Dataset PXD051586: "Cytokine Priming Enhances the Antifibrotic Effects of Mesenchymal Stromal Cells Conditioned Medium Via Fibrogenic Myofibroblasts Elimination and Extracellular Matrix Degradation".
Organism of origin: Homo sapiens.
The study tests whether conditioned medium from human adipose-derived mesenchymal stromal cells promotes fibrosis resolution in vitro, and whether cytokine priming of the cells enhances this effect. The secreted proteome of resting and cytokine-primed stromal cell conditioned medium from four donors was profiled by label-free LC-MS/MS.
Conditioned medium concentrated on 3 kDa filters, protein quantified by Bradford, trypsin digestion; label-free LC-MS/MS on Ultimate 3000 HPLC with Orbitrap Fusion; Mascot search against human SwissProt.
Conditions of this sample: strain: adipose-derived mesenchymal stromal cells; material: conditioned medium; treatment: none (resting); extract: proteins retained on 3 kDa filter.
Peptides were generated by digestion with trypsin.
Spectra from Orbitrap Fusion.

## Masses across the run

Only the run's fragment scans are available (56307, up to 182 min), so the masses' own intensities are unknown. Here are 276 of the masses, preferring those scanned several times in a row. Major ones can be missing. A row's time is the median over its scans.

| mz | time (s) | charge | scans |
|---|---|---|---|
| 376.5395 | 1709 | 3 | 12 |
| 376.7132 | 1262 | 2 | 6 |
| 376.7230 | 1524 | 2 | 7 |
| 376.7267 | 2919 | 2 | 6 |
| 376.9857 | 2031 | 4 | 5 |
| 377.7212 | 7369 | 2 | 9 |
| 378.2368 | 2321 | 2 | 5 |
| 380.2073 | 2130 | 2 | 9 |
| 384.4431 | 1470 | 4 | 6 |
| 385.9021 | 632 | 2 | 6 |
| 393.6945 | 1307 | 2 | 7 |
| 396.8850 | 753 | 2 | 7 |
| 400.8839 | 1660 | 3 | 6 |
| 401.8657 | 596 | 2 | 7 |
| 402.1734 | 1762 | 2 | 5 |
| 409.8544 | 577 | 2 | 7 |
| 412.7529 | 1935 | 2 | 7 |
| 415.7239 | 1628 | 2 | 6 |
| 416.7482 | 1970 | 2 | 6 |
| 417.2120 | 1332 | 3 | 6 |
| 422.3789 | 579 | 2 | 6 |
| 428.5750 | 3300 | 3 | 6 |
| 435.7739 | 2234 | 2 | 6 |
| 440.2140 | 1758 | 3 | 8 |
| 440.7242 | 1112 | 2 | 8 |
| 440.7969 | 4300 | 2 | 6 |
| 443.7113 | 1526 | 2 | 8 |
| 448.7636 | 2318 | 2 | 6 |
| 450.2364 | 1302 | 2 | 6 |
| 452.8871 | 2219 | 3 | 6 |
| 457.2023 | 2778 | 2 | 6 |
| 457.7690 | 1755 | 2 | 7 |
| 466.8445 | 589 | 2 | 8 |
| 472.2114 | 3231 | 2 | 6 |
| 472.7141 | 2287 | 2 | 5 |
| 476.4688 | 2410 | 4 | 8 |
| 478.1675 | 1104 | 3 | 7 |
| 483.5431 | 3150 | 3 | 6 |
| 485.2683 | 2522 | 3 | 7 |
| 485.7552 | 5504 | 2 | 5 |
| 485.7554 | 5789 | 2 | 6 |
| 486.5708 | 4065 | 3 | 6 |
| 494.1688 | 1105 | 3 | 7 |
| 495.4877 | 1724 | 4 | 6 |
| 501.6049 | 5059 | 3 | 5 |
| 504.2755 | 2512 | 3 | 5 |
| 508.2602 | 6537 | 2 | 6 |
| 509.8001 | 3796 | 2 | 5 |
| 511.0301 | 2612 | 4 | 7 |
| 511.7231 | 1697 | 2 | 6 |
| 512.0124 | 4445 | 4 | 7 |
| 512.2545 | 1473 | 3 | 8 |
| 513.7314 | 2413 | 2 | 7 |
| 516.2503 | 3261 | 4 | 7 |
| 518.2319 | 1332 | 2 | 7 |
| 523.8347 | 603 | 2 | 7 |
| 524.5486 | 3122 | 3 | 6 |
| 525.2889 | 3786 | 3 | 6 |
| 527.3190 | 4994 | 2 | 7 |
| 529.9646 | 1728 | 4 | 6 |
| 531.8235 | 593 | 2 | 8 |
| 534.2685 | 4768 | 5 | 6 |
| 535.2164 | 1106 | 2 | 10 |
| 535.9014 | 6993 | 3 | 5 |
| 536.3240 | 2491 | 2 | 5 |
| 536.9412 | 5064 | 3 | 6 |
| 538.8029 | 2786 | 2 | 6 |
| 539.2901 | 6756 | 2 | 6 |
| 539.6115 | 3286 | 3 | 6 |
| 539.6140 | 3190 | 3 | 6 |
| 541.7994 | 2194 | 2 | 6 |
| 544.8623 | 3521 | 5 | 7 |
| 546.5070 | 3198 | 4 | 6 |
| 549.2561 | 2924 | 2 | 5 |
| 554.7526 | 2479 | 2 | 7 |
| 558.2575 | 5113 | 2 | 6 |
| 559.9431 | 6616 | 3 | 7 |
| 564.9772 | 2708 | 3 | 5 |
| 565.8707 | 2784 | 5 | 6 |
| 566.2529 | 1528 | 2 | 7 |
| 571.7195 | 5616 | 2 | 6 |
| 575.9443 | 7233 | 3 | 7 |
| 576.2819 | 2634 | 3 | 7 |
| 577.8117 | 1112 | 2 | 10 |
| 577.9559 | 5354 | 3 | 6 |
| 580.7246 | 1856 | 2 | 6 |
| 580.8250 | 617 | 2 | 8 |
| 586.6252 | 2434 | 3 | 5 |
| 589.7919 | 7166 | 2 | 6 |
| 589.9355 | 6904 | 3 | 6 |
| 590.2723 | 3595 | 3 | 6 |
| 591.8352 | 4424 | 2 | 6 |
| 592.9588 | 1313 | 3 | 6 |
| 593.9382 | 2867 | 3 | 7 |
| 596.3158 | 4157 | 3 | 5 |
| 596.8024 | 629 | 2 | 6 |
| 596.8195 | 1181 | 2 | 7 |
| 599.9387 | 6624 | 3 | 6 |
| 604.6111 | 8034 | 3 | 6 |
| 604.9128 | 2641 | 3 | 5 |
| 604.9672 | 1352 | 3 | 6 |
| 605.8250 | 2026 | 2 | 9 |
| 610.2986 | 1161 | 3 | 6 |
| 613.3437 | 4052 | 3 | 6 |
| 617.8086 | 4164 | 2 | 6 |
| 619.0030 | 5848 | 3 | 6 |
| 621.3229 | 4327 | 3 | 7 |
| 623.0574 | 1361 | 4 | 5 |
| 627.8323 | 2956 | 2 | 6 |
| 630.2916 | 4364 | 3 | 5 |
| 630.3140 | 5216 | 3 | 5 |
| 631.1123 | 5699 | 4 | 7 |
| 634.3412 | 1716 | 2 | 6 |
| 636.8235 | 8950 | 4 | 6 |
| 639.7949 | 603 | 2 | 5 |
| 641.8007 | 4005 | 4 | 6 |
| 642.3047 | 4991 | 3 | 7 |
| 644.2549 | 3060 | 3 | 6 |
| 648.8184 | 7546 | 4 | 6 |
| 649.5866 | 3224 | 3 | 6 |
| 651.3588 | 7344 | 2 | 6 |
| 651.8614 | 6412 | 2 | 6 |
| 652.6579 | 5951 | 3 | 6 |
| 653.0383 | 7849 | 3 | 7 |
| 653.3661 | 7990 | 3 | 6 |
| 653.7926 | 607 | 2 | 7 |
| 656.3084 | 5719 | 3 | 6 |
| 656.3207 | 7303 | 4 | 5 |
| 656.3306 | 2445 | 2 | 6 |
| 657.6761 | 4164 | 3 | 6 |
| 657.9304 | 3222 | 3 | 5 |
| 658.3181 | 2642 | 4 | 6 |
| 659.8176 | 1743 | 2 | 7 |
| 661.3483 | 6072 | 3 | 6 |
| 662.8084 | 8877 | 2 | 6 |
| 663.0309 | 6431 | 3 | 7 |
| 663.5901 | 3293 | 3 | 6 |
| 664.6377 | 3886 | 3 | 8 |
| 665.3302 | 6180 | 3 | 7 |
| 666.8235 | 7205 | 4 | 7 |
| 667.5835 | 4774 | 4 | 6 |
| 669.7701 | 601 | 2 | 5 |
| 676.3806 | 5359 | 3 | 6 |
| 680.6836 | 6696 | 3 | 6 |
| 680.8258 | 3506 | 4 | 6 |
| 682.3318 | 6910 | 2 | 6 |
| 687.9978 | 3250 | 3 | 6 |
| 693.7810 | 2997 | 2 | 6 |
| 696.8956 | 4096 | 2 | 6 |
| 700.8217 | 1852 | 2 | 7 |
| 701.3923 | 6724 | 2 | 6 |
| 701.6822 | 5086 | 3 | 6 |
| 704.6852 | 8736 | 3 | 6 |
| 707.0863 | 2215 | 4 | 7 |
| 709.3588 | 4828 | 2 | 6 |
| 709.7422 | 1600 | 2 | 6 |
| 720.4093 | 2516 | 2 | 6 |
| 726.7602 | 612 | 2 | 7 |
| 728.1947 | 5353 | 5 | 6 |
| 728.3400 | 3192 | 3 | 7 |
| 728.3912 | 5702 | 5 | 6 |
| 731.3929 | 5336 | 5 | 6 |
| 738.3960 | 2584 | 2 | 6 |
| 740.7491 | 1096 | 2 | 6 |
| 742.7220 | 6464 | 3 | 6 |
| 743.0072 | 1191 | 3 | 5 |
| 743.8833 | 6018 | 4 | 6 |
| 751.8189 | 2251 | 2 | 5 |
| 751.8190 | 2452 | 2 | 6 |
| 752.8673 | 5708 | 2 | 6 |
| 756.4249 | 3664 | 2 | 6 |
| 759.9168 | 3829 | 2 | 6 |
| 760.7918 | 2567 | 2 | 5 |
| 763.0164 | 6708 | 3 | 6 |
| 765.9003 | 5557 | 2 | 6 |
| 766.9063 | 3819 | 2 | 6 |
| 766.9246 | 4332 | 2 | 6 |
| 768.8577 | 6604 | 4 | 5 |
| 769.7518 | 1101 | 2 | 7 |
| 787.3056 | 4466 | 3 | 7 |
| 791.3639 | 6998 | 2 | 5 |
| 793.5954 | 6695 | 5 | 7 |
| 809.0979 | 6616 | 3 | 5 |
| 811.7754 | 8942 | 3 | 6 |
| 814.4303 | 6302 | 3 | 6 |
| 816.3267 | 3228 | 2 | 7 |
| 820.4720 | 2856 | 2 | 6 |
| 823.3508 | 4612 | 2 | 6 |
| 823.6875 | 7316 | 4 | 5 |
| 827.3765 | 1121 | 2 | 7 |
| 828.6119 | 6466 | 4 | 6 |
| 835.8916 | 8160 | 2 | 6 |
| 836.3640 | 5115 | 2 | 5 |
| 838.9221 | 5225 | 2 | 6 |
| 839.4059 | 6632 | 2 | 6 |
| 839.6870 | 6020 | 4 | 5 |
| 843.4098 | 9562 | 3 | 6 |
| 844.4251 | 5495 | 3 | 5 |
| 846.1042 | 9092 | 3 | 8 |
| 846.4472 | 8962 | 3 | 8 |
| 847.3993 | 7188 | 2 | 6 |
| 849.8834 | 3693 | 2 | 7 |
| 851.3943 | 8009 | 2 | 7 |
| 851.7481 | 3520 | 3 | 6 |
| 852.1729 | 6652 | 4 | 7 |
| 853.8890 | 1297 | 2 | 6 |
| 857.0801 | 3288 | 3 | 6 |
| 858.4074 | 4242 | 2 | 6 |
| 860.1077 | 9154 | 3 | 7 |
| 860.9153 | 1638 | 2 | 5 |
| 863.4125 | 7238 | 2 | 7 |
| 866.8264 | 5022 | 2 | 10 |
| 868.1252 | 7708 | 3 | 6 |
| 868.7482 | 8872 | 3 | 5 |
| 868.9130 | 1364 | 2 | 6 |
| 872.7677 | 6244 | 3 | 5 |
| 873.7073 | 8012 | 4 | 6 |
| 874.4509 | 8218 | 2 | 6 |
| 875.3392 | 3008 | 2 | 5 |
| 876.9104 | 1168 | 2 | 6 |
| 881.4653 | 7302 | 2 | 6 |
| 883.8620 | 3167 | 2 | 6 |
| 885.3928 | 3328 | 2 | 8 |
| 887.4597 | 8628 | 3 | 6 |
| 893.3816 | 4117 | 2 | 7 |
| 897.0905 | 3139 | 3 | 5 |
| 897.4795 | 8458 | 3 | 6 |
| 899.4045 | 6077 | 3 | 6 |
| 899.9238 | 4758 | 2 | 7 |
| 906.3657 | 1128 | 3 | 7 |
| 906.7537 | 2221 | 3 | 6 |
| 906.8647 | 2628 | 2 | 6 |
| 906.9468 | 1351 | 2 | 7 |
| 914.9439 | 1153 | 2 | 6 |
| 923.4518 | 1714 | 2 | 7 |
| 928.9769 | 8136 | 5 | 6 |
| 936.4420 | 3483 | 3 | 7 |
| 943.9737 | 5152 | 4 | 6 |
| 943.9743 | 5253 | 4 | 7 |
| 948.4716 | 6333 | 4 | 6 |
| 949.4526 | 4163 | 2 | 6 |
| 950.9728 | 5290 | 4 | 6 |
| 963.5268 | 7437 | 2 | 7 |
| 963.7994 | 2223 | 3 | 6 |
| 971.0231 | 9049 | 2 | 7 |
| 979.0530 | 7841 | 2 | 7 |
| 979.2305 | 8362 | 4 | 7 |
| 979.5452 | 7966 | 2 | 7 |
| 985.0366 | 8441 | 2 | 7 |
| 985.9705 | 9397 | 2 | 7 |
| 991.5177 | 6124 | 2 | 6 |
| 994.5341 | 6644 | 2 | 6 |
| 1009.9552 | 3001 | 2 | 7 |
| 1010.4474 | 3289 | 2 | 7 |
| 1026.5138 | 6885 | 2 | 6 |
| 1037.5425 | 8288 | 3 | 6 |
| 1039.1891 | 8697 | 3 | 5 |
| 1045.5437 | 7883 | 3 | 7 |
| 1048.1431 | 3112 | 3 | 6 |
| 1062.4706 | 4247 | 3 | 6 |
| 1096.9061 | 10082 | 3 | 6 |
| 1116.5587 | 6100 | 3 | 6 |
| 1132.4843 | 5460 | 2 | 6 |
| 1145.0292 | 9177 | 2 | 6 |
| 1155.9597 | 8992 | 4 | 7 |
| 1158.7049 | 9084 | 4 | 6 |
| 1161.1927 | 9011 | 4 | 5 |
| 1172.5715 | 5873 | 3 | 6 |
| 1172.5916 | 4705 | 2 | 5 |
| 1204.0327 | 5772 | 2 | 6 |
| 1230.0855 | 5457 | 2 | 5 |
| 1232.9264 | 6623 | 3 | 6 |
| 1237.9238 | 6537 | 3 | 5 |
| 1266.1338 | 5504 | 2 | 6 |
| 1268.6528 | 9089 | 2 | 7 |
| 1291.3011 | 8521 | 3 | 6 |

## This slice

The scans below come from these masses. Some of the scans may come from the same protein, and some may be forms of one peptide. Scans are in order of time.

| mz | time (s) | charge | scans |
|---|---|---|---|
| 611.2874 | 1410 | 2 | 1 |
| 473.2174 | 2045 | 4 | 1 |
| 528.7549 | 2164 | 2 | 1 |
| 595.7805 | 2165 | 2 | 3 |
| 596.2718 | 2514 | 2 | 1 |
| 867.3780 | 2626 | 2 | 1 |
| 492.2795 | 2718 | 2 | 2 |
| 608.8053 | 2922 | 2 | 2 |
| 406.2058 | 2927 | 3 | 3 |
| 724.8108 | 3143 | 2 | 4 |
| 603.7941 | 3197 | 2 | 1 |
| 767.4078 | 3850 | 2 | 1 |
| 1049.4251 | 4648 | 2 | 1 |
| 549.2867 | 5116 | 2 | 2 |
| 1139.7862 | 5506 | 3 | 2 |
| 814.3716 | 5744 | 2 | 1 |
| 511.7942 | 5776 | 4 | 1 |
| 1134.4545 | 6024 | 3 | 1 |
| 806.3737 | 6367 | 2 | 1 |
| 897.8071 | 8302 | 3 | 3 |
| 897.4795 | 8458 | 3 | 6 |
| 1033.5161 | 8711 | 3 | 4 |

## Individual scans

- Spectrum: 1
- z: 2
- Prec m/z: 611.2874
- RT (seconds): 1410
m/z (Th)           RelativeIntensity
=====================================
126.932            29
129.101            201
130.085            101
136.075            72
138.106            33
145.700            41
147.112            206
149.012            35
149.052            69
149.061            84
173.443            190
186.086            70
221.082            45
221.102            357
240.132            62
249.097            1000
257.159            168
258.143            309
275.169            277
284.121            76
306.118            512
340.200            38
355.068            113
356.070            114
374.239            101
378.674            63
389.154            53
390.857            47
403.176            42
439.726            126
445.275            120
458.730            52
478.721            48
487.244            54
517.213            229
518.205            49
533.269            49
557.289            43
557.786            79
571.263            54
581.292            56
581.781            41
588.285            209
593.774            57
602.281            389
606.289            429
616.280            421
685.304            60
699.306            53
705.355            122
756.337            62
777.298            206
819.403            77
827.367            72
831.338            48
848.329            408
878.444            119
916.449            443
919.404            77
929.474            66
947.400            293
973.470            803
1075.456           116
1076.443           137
Best match: [-17.0265]-QHGPNVC[+58.0055]AVQK 99%
Fragment assignments:
- 147.11: y1
- 275.17: y2
- 374.24: y3
- 445.28: y4
- 606.29: y5
- 705.36: y6
- 819.40: y7
- 916.45: y8
- 458.73: y8^2
- 973.47: y9
- 487.24: y9^2
- 249.10: b2
- 306.12: b3
- 403.18: b4
- 517.21: b5
- 616.28: b6
- 777.30: b7
- 389.15: b7^2
- 848.33: b8
- 947.40: b9
- 1075.46: b10
- 129.10: y1-H2O
- 130.09: y1-NH3
- 257.16: y2-H2O
- 258.14: y2-NH3
- 478.72: y9-NH3^2
- 221.10: a2
- 588.29: a6
- 919.40: a9
- 602.28: precursor-H2O^2

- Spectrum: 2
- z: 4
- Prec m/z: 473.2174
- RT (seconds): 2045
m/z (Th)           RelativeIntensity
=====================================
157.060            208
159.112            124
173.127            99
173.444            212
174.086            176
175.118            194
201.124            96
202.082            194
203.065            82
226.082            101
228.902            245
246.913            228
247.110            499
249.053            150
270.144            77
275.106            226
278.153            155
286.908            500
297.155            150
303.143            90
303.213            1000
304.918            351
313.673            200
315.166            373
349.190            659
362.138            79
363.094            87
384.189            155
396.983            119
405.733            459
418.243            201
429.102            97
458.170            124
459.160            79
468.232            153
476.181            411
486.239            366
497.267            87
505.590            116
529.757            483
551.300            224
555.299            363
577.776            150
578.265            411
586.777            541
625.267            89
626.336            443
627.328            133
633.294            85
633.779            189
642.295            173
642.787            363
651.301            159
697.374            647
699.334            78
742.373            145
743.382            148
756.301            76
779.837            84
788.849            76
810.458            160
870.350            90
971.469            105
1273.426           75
Best match: NSLC[+58.0055]IENSC[+58.0055]IAAHDKR 99%
Fragment assignments:
- 175.12: y1
- 303.21: y2
- 418.24: y3
- 555.30: y4
- 278.15: y4^2
- 626.34: y5
- 313.67: y5^2
- 697.37: y6
- 349.19: y6^2
- 810.46: y7
- 405.73: y7^2
- 971.47: y8
- 486.24: y8^2
- 529.76: y9^2
- 586.78: y10^2
- 651.30: y11^2
- 202.08: b2
- 315.17: b3
- 476.18: b4
- 577.78: y10-H2O^2
- 578.27: y10-NH3^2
- 642.30: y11-H2O^2
- 642.79: y11-NH3^2
- 699.33: y12-NH3^2
- 779.84: y13-NH3^2
- 297.16: b3-H2O
- 458.17: b4-H2O
- 174.09: a2
- 173.13: SL-CO internal
- 201.12: SL internal
- 247.11: LC[+58.0055]-CO internal
- 249.05: SC[+58.0055] internal
- 275.11: LC[+58.0055] internal
- 362.14: SLC[+58.0055] internal
- 363.09: NSC[+58.0055] internal

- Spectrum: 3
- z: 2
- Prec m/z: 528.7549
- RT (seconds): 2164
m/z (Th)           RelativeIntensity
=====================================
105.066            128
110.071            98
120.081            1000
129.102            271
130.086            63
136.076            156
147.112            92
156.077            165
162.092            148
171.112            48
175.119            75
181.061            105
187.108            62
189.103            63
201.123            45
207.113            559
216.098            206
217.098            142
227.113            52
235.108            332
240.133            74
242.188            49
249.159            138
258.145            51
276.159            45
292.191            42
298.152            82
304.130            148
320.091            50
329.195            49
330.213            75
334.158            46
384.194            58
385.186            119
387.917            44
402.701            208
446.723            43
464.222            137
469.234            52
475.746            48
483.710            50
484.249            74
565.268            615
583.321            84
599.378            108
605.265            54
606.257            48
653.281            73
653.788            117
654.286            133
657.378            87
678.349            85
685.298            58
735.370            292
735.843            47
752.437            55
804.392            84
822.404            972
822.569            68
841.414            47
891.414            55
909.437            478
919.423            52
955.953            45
Best match: FSSGITGC[+58.0055]VK 99%
Fragment assignments:
- 147.11: y1
- 464.22: y4
- 565.27: y5
- 678.35: y6
- 735.37: y7
- 822.40: y8
- 909.44: y9
- 235.11: b2
- 129.10: y1-H2O
- 130.09: y1-NH3
- 804.39: y8-H2O
- 402.70: y8-H2O^2
- 217.10: b2-H2O
- 304.13: b3-H2O
- 207.11: a2
- 171.11: GI internal
- 240.13: SGI-H2O internal
- 258.15: SGI internal
- 320.09: TGC[+58.0055] internal
- 120.08: F immonium

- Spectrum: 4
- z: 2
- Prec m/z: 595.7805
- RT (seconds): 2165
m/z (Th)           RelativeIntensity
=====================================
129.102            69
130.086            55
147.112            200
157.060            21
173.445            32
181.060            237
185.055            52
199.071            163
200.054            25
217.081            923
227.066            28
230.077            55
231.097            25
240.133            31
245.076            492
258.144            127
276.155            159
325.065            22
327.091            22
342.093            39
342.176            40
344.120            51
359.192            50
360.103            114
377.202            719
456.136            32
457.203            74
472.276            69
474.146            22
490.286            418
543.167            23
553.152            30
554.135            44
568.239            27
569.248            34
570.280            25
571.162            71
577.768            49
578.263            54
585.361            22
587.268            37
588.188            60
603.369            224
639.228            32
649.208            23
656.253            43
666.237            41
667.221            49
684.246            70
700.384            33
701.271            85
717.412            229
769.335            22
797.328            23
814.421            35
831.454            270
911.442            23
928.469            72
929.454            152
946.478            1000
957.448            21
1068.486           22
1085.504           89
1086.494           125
Best match: DEDNNLLTEK 99%
Fragment assignments:
- 147.11: y1
- 276.16: y2
- 377.20: y3
- 490.29: y4
- 603.37: y5
- 717.41: y6
- 831.45: y7
- 946.48: y8
- 245.08: b2
- 360.10: b3
- 474.15: b4
- 588.19: b5
- 701.27: b6
- 129.10: y1-H2O
- 130.09: y1-NH3
- 258.14: y2-H2O
- 359.19: y3-H2O
- 472.28: y4-H2O
- 585.36: y5-H2O
- 700.38: y6-NH3
- 814.42: y7-NH3
- 928.47: y8-H2O
- 929.45: y8-NH3
- 227.07: b2-H2O
- 342.09: b3-H2O
- 456.14: b4-H2O
- 571.16: b5-NH3
- 684.25: b6-NH3
- 797.33: b7-NH3
- 217.08: a2
- 587.27: precursor-NH3^2
- 230.08: DN internal
- 231.10: TE internal
- 342.18: NNL internal
- 344.12: DNN internal
- 457.20: DNNL internal

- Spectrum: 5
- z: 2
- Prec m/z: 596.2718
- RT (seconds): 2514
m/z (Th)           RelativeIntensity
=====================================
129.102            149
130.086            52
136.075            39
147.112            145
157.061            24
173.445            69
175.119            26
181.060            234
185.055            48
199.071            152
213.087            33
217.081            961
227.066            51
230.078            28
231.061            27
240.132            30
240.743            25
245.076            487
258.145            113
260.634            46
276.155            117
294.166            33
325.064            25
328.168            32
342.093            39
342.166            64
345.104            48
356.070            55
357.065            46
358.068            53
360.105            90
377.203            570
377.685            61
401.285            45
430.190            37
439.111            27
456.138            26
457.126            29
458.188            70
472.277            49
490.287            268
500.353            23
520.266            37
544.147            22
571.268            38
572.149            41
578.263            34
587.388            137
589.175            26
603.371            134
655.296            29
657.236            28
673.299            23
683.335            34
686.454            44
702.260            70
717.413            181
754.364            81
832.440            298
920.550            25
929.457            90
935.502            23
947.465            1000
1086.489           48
Against scan 4, the neutral mass is about 0.98 Da heavier. The peaks in common include that scan's b2, b3, y1, y2, y3, y4, y5 and y6. Shifted by that mass: scan 4's b5 to 589.18, b6 to 702.26, y7 to 832.44, y8 to 947.47.
Best match: DEDN[+0.9840]NLLTEK 95%
Fragment assignments:
- 147.11: y1
- 276.16: y2
- 377.20: y3
- 490.29: y4
- 603.37: y5
- 717.41: y6
- 832.44: y7
- 947.47: y8
- 245.08: b2
- 360.11: b3
- 589.18: b5
- 702.26: b6
- 129.10: y1-H2O
- 130.09: y1-NH3
- 258.15: y2-H2O
- 472.28: y4-H2O
- 929.46: y8-H2O
- 227.07: b2-H2O
- 342.09: b3-H2O
- 572.15: b5-NH3
- 217.08: a2
- 230.08: N[+0.9840]N internal
- 231.06: DN[+0.9840] internal
- 345.10: DN[+0.9840]N internal
- 458.19: DN[+0.9840]NL internal

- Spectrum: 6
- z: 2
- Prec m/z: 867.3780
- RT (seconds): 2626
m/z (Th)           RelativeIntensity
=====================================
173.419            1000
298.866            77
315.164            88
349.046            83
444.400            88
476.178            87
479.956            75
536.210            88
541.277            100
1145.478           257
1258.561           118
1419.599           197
Against scan 2, the neutral mass is about 156.10 Da lighter. Recurring here: scan 2's b3 and b4. Moved by the same mass: scan 2's y6 to 541.28 (y5 here).
Best match: NSLC[+58.0055]IENSC[+58.0055]IAAHDK 90%
Fragment assignments:
- 541.28: y5
- 1145.48: y10
- 1258.56: y11
- 1419.60: y12
- 315.16: b3
- 476.18: b4

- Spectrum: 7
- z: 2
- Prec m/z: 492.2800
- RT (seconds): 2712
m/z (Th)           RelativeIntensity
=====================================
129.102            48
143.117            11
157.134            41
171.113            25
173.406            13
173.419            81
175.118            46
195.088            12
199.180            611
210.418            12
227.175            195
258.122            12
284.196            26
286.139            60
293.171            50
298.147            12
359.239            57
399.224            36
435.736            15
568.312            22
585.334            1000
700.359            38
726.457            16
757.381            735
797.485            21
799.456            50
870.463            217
Best match: ILGDPEALR 99%
Fragment assignments:
- 175.12: y1
- 359.24: y3
- 585.33: y5
- 293.17: y5^2
- 700.36: y6
- 757.38: y7
- 870.46: y8
- 435.74: y8^2
- 227.18: b2
- 284.20: b3
- 399.22: b4
- 568.31: y5-NH3
- 199.18: a2
- 143.12: LG-CO internal
- 171.11: LG internal
- 286.14: LGD internal

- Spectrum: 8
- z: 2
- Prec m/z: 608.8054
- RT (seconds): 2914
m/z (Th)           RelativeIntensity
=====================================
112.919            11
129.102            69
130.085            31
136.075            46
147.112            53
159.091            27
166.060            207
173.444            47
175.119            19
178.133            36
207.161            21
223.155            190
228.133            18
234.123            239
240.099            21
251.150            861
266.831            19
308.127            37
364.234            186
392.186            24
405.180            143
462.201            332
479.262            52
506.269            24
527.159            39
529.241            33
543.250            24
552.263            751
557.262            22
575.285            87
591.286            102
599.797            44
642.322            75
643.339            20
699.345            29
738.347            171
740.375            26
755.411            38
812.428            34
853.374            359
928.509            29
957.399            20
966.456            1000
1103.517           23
Best match: LHLDYIGPC[+58.0055]K 99%
Fragment assignments:
- 147.11: y1
- 308.13: y2
- 405.18: y3
- 462.20: y4
- 575.29: y5
- 738.35: y6
- 853.37: y7
- 966.46: y8
- 1103.52: y9
- 552.26: y9^2
- 251.15: b2
- 364.23: b3
- 479.26: b4
- 642.32: b5
- 755.41: b6
- 812.43: b7
- 129.10: y1-H2O
- 130.09: y1-NH3
- 223.16: a2
- 599.80: precursor-H2O^2
- 529.24: HLDY internal
- 136.08: Y immonium

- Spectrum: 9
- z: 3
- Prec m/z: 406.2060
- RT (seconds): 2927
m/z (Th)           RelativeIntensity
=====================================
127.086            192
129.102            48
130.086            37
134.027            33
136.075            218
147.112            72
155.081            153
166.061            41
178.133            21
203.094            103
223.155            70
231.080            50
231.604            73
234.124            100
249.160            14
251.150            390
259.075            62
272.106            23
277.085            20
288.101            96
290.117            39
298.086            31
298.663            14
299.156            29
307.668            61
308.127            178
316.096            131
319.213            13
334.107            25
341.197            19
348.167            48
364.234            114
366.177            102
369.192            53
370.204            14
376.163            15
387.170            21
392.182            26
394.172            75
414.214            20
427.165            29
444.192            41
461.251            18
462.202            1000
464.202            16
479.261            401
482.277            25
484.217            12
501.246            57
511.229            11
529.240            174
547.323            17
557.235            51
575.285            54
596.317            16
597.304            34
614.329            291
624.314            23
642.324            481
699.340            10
Same neutral mass as scan 8, in a different charge state and at about the same time. The peaks in common include scan 8's b2, b3, b4, b5, y1, y2, y4 and y5.
Best match: LHLDYIGPC[+58.0055]K 99%
Fragment assignments:
- 147.11: y1
- 308.13: y2
- 203.09: y3^2
- 462.20: y4
- 231.60: y4^2
- 575.29: y5
- 251.15: b2
- 364.23: b3
- 479.26: b4
- 642.32: b5
- 129.10: y1-H2O
- 130.09: y1-NH3
- 290.12: y2-H2O
- 387.17: y3-H2O
- 444.19: y4-H2O
- 461.25: b4-H2O
- 624.31: b5-H2O
- 223.16: a2
- 614.33: a5
- 127.09: GP-CO internal
- 155.08: GP internal
- 231.08: PC[+58.0055]-CO internal
- 259.08: PC[+58.0055] internal
- 316.10: GPC[+58.0055] internal
- 366.18: HLD internal
- 392.18: LDY internal
- 529.24: HLDY internal
- 136.08: Y immonium

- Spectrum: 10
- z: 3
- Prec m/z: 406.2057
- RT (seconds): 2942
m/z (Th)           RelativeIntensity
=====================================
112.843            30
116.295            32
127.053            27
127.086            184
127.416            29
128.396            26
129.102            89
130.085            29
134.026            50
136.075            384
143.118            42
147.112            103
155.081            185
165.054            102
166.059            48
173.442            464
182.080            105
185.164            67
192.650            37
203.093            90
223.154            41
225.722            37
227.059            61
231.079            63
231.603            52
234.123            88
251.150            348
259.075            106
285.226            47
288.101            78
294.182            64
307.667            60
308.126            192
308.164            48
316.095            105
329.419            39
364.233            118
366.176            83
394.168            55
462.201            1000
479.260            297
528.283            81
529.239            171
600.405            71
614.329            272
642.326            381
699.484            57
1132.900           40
Same precursor as scan 9 and at about the same time. The peaks in common include that scan's b3, b4, b5, y1, y2, y3^2, y4 and y4^2.
Best match: LHLDYIGPC[+58.0055]K 99%
Fragment assignments:
- 147.11: y1
- 308.13: y2
- 203.09: y3^2
- 462.20: y4
- 231.60: y4^2
- 251.15: b2
- 364.23: b3
- 479.26: b4
- 642.33: b5
- 129.10: y1-H2O
- 130.09: y1-NH3
- 223.15: a2
- 614.33: a5
- 127.09: GP-CO internal
- 155.08: GP internal
- 231.08: PC[+58.0055]-CO internal
- 259.08: PC[+58.0055] internal
- 316.10: GPC[+58.0055] internal
- 366.18: HLD internal
- 529.24: HLDY internal
- 136.08: Y immonium

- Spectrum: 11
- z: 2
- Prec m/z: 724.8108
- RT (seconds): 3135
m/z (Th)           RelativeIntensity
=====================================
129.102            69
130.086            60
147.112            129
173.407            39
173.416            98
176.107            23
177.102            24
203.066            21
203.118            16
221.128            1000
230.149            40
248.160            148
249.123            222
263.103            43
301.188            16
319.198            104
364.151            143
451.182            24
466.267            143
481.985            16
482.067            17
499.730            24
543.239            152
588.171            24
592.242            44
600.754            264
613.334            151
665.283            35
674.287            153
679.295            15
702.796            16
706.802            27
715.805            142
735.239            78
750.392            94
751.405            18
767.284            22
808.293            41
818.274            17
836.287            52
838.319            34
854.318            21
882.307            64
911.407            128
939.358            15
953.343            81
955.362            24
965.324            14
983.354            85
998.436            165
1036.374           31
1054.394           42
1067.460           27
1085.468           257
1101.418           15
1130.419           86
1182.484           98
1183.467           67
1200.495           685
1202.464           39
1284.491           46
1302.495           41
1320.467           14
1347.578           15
Best match: TFDSSC[+58.0055]HFFATK 99%
Fragment assignments:
- 147.11: y1
- 248.16: y2
- 319.20: y3
- 466.27: y4
- 613.33: y5
- 750.39: y6
- 911.41: y7
- 998.44: y8
- 1085.47: y9
- 543.24: y9^2
- 1200.50: y10
- 600.75: y10^2
- 1347.58: y11
- 674.29: y11^2
- 249.12: b2
- 364.15: b3
- 451.18: b4
- 836.29: b7
- 983.35: b8
- 1130.42: b9
- 129.10: y1-H2O
- 130.09: y1-NH3
- 230.15: y2-H2O
- 301.19: y3-H2O
- 1067.46: y9-H2O
- 1182.48: y10-H2O
- 592.24: y10-NH3^2
- 665.28: y11-H2O^2
- 818.27: b7-H2O
- 1284.49: b11-H2O
- 221.13: a2
- 808.29: a7
- 955.36: a8
- 715.81: precursor-H2O^2
- 203.07: DS internal
- 263.10: FD internal

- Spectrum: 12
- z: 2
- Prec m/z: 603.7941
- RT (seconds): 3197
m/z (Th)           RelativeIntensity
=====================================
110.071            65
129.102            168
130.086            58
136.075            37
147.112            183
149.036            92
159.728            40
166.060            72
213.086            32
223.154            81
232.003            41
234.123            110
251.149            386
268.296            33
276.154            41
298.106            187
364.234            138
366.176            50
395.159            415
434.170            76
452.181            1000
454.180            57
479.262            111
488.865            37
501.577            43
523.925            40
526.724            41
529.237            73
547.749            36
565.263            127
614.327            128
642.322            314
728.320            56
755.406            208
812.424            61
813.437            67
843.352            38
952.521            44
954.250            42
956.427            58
Relative to scan 10, this peptide measures about 10.02 Da lighter. The peaks in common include that scan's b2, b3, b4, b5 and y1. Shifted by that mass: that scan's y2 to 298.11, y4 to 452.18.
Best match: LHLDYIGPC[+47.9847]K 90%
Fragment assignments:
- 147.11: y1
- 298.11: y2
- 395.16: y3
- 452.18: y4
- 565.26: y5
- 728.32: y6
- 843.35: y7
- 956.43: y8
- 251.15: b2
- 364.23: b3
- 479.26: b4
- 642.32: b5
- 755.41: b6
- 812.42: b7
- 129.10: y1-H2O
- 130.09: y1-NH3
- 434.17: y4-H2O
- 223.15: a2
- 614.33: a5
- 366.18: HLD internal
- 529.24: HLDY internal
- 110.07: H immonium
- 136.08: Y immonium

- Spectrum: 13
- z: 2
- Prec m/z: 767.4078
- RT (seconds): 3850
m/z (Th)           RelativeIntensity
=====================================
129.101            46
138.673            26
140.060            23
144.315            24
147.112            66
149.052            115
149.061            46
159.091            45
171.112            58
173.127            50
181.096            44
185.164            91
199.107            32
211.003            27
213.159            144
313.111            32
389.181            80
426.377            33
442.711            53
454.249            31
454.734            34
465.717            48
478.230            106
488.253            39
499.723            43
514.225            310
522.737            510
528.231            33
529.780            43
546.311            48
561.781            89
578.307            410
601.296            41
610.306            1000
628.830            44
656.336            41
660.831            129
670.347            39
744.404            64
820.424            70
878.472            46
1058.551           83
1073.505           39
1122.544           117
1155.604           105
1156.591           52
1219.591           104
Best match: no reliable match

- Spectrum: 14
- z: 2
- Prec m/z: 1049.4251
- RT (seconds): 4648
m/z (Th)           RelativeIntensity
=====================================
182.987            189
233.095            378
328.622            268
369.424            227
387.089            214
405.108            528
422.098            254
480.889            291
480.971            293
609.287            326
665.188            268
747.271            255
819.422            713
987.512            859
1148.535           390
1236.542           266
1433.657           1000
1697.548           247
Best match: C[+58.0055]VC[+58.0055]QDPTSC[+58.0055]PAPIGEFEK 90%
Fragment assignments:
- 609.29: y5
- 819.42: y7
- 987.51: y9
- 1148.54: y10
- 1433.66: y13
- 665.19: b5
- 233.10: a2
- 405.11: C[+58.0055]QD internal

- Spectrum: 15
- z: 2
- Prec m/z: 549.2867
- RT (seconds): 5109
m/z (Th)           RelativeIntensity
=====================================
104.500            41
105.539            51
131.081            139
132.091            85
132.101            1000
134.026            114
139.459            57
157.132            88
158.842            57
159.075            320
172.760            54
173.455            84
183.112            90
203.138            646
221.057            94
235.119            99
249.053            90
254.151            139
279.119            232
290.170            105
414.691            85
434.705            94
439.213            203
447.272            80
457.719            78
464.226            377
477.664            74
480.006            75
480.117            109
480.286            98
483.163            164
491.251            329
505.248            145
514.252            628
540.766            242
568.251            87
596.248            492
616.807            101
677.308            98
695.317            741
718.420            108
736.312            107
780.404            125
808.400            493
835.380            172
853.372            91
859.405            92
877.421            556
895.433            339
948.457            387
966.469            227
Best match: C[+58.0055]SPHLVLSAL 99%
Fragment assignments:
- 132.10: y1
- 203.14: y2
- 290.17: y3
- 249.05: b2
- 483.16: b4
- 596.25: b5
- 695.32: b6
- 808.40: b7
- 895.43: b8
- 966.47: b9
- 677.31: b6-H2O
- 877.42: b8-H2O
- 439.21: b8-H2O^2
- 948.46: b9-H2O
- 134.03: a1
- 221.06: a2
- 568.25: a5
- 780.40: a7
- 131.08: SA-CO internal
- 159.08: SA internal
- 235.12: PH internal
- 447.27: PHLV internal

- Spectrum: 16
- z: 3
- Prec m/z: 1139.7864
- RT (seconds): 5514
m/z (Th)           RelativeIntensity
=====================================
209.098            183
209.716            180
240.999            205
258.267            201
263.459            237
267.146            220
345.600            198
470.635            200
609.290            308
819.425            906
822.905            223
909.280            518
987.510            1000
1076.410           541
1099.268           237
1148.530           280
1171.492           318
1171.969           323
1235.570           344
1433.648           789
Against scan 14, the neutral mass is about 1319.50 Da heavier. Recurring here: that scan's y5, y7, y9, y10 and y13.
Best match: VC[+58.0055]ELDENNTPM[+15.9949]C[+58.0055]VC[+58.0055]QDPTSC[+58.0055]PAPIGEFEK 90%
Fragment assignments:
- 609.29: y5
- 819.43: y7
- 987.51: y9
- 1148.53: y10
- 1235.57: y11
- 1433.65: y13
- 1171.49: y20^2
- 1076.41: b9

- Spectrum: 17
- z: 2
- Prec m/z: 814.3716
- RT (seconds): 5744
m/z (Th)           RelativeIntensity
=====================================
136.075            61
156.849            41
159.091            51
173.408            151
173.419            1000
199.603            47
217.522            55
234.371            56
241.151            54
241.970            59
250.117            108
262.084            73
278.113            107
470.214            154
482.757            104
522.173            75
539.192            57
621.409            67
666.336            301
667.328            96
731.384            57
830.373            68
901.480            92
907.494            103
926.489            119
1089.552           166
Best match: NYNM[+15.9949]YIFPVHWQ 90%
Fragment assignments:
- 470.21: y3
- 666.34: y5
- 926.49: y7
- 1089.55: y8
- 278.11: b2
- 539.19: b4
- 250.12: a2
- 136.08: Y immonium
- 159.09: W immonium

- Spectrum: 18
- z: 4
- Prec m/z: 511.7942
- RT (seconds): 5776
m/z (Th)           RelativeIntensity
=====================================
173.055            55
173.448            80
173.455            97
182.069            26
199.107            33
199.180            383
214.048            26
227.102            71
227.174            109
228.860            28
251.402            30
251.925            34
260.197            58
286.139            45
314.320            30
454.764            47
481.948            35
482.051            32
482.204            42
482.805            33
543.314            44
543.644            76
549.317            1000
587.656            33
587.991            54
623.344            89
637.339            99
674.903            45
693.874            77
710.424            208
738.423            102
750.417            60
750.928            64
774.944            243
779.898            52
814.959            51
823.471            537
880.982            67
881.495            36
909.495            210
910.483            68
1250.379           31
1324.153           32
Best match: ILGDPEALRDLLNNHILK 99%
Fragment assignments:
- 260.20: y2
- 738.42: y6
- 482.81: y8^2
- 674.90: y11^2
- 710.42: y12^2
- 774.94: y13^2
- 823.47: y14^2
- 549.32: y14^3
- 880.98: y15^2
- 587.66: y15^3
- 909.50: y16^2
- 227.17: b2
- 814.96: y14-NH3^2
- 199.18: a2
- 173.06: GD internal
- 199.11: PE-CO internal
- 227.10: PE internal
- 286.14: LGD internal
- 587.99: y15^3 M+1

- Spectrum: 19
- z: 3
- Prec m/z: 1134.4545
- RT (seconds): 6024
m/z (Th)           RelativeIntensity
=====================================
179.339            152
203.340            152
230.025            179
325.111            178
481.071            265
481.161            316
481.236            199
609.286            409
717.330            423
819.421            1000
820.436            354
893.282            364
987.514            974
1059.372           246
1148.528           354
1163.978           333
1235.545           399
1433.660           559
Compared with scan 16, this peptide measures about 16.00 Da lighter. Shared peaks include that scan's y5, y7, y9, y10, y11 and y13.
Best match: VC[+58.0055]ELDENNTPMC[+58.0055]VC[+58.0055]QDPTSC[+58.0055]PAPIGEFEK 60%; or other 40%
Fragment assignments:
- 609.29: y5
- 819.42: y7
- 987.51: y9
- 1148.53: y10
- 1235.55: y11
- 1433.66: y13
- 717.33: y13^2

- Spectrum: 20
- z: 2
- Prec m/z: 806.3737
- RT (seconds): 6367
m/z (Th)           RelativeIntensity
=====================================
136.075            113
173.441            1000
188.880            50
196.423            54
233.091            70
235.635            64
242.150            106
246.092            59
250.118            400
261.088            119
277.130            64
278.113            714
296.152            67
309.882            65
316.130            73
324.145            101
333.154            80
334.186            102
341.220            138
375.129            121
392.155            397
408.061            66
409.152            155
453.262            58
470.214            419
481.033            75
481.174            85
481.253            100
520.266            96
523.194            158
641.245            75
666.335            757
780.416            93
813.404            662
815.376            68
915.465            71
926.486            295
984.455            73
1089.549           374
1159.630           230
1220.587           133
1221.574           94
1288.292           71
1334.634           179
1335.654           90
Compared with scan 17, the neutral mass is about 16.00 Da lighter. Recurring here: that scan's b2, y3, y5, y7 and y8. Shifted by that mass: that scan's b4 to 523.19.
Best match: NYNMYIFPVHWQ 99%
Fragment assignments:
- 333.15: y2
- 470.21: y3
- 666.34: y5
- 813.40: y6
- 926.49: y7
- 1089.55: y8
- 1220.59: y9
- 1334.63: y10
- 278.11: b2
- 392.16: b3
- 523.19: b4
- 316.13: y2-NH3
- 261.09: b2-NH3
- 375.13: b3-NH3
- 250.12: a2
- 246.09: NM internal
- 296.15: HW-CO internal
- 324.15: HW internal
- 334.19: PVH internal
- 409.15: YNM internal
- 481.25: FPVH internal
- 520.27: PVHW internal
- 136.08: Y immonium

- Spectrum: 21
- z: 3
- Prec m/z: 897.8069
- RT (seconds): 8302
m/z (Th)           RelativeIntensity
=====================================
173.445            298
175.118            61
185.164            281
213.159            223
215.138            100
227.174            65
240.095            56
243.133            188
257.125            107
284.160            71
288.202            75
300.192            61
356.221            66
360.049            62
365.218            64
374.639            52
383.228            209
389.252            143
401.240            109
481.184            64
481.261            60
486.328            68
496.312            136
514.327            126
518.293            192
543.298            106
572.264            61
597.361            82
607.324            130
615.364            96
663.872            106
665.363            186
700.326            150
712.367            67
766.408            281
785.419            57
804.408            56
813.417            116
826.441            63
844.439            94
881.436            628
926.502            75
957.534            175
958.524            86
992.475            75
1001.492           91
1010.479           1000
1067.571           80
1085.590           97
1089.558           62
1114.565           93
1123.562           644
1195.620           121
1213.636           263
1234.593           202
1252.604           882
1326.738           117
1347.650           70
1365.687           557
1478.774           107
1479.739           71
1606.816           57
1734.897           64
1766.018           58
Best match: VISTITNN[+0.9840]IQQIIEIEDTFETLR 55%; or VISTITN[+0.9840]NIQQIIEIEDTFETLR 45%
Fragment assignments (top candidate):
- 175.12: y1
- 288.20: y2
- 389.25: y3
- 518.29: y4
- 665.36: y5
- 766.41: y6
- 881.44: y7
- 1010.48: y8
- 1123.56: y9
- 1252.60: y10
- 1365.69: y11
- 1478.77: y12
- 1606.82: y13
- 1734.90: y14
- 1089.56: y18^2
- 213.16: b2
- 300.19: b3
- 401.24: b4
- 514.33: b5
- 615.36: b6
- 844.44: b8
- 957.53: b9
- 1085.59: b10
- 1213.64: b11
- 1326.74: b12
- 992.48: y8-H2O
- 1234.59: y10-H2O
- 383.23: b4-H2O
- 496.31: b5-H2O
- 597.36: b6-H2O
- 826.44: b8-H2O
- 1067.57: b10-H2O
- 1195.62: b11-H2O
- 185.16: a2
- 486.33: a5
- 215.14: TI internal
- 227.17: II internal
- 243.13: IE internal
- 257.13: QQ internal
- 356.22: IIE internal

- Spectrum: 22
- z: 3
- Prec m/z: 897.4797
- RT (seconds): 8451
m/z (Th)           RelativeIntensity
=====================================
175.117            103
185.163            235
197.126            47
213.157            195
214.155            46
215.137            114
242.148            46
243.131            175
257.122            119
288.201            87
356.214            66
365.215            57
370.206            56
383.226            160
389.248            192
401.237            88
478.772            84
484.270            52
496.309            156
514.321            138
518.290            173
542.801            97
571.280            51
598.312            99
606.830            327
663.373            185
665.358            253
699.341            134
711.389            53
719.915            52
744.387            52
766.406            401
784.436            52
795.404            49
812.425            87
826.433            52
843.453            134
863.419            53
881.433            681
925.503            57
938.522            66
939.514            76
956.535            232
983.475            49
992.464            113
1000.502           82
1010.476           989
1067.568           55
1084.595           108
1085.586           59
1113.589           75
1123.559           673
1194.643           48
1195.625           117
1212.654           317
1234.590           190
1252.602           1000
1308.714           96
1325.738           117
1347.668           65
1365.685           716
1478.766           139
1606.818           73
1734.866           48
Best match: VISTITNNIQQIIEIEDTFETLR 99%
Fragment assignments:
- 175.12: y1
- 288.20: y2
- 389.25: y3
- 518.29: y4
- 665.36: y5
- 766.41: y6
- 881.43: y7
- 1010.48: y8
- 1123.56: y9
- 1252.60: y10
- 1365.69: y11
- 1478.77: y12
- 1606.82: y13
- 1734.87: y14
- 213.16: b2
- 401.24: b4
- 514.32: b5
- 843.45: b8
- 956.54: b9
- 1084.60: b10
- 1212.65: b11
- 1325.74: b12
- 863.42: y7-H2O
- 992.46: y8-H2O
- 1234.59: y10-H2O
- 1347.67: y11-H2O
- 795.40: y13-NH3^2
- 383.23: b4-H2O
- 496.31: b5-H2O
- 826.43: b8-NH3
- 938.52: b9-H2O
- 939.51: b9-NH3
- 1067.57: b10-NH3
- 1194.64: b11-H2O
- 1195.63: b11-NH3
- 1308.71: b12-NH3
- 185.16: a2
- 197.13: TI-H2O internal
- 214.16: IQ-CO internal
- 215.14: TI internal
- 242.15: IQ internal
- 243.13: IE internal
- 257.12: QQ internal
- 356.21: IIE internal
- 370.21: IQQ internal

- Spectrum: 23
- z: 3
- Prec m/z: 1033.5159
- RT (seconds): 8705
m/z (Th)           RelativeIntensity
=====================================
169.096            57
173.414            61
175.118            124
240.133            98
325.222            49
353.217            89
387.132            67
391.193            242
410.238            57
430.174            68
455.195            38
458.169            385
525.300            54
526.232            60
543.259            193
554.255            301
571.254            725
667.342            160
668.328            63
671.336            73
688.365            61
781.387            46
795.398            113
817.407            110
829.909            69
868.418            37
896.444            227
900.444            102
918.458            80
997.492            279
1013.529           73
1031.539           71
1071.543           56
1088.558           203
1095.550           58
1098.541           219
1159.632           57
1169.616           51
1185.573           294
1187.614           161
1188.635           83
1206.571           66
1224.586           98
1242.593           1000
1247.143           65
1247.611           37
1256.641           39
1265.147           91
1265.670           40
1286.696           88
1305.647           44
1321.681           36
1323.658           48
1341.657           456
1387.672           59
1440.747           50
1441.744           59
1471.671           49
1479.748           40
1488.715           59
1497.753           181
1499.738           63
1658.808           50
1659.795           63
Best match: GC[+58.0055]PAALPLSNLYETLGVVGSTTTQLYTDR 99%
Fragment assignments:
- 175.12: y1
- 391.19: y3
- 554.26: y4
- 667.34: y5
- 795.40: y6
- 896.44: y7
- 997.49: y8
- 1098.54: y9
- 1185.57: y10
- 1242.59: y11
- 1341.66: y12
- 671.34: y12^2
- 1440.75: y13
- 1497.75: y14
- 387.13: b4
- 458.17: b5
- 571.25: b6
- 781.39: b8
- 868.42: b9
- 1095.55: b11
- 1488.72: b14
- 1658.81: b16
- 1224.59: y11-H2O
- 1323.66: y12-H2O
- 1479.75: y14-H2O
- 1471.67: b14-NH3
- 430.17: a5
- 543.26: a6
- 169.10: PA internal
- 240.13: PAA internal
- 353.22: PAAL internal
- 525.30: PLSNL internal
- 688.37: PLSNLY internal
- 1441.74: y13 M+1

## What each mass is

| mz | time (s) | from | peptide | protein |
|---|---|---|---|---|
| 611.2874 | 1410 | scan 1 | [-17.0265]-QHGPNVC[+58.0055]AVQK | TGFBI |
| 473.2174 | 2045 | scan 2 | NSLC[+58.0055]IENSC[+58.0055]IAAHDKR | TGFBI |
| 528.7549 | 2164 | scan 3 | FSSGITGC[+58.0055]VK | HSPG2 |
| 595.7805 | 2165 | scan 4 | DEDNNLLTEK | SPARC |
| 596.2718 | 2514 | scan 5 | DEDN[+0.9840]NLLTEK | SPARC |
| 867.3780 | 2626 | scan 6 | NSLC[+58.0055]IENSC[+58.0055]IAAHDK | TGFBI |
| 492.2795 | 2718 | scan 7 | ILGDPEALR | TGFBI |
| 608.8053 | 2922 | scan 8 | LHLDYIGPC[+58.0055]K | SPARC |
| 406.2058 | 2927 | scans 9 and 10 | LHLDYIGPC[+58.0055]K | SPARC |
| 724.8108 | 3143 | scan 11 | TFDSSC[+58.0055]HFFATK | SPARC |
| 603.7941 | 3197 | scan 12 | LHLDYIGPC[+47.9847]K | SPARC |
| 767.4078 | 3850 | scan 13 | no label | - |
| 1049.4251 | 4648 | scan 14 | C[+58.0055]VC[+58.0055]QDPTSC[+58.0055]PAPIGEFEK | SPARC |
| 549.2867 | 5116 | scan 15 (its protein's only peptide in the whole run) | C[+58.0055]SPHLVLSAL | HPX (rests on one peptide) |
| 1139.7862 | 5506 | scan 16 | VC[+58.0055]ELDENNTPM[+15.9949]C[+58.0055]VC[+58.0055]QDPTSC[+58.0055]PAPIGEFEK | SPARC |
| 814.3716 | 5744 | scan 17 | NYNM[+15.9949]YIFPVHWQ | SPARC |
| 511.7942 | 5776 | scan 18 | ILGDPEALRDLLNNHILK | TGFBI |
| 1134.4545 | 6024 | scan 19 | VC[+58.0055]ELDENNTPMC[+58.0055]VC[+58.0055]QDPTSC[+58.0055]PAPIGEFEK (uncertain) | SPARC, if the peptide is right |
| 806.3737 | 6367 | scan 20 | NYNMYIFPVHWQ | SPARC |
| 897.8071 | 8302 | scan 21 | VISTITNN[+0.9840]IQQIIEIEDTFETLR (site uncertain) | TGFBI |
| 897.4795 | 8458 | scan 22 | VISTITNNIQQIIEIEDTFETLR | TGFBI |
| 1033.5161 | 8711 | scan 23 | GC[+58.0055]PAALPLSNLYETLGVVGSTTTQLYTDR | TGFBI |

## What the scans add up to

- Scans 1, 2, 6, 7, 18, 21, 22 and 23: 7 peptides of Transforming growth factor-beta-induced protein ig-h3 (TGFBI, Q15582). These scans cover residues 43-53, 96-124, 235-257, 296-313 and 470-485 of its 683 residues.
- Scans 4, 5, 8, 9, 10, 11, 12, 14, 16, 17 and 20: 6 peptides of SPARC (SPARC, P09486). These scans cover residues 82-110, 118-129, 141-150, 182-191 and 223-234 of its 303 residues. Scan 19 may belong here too.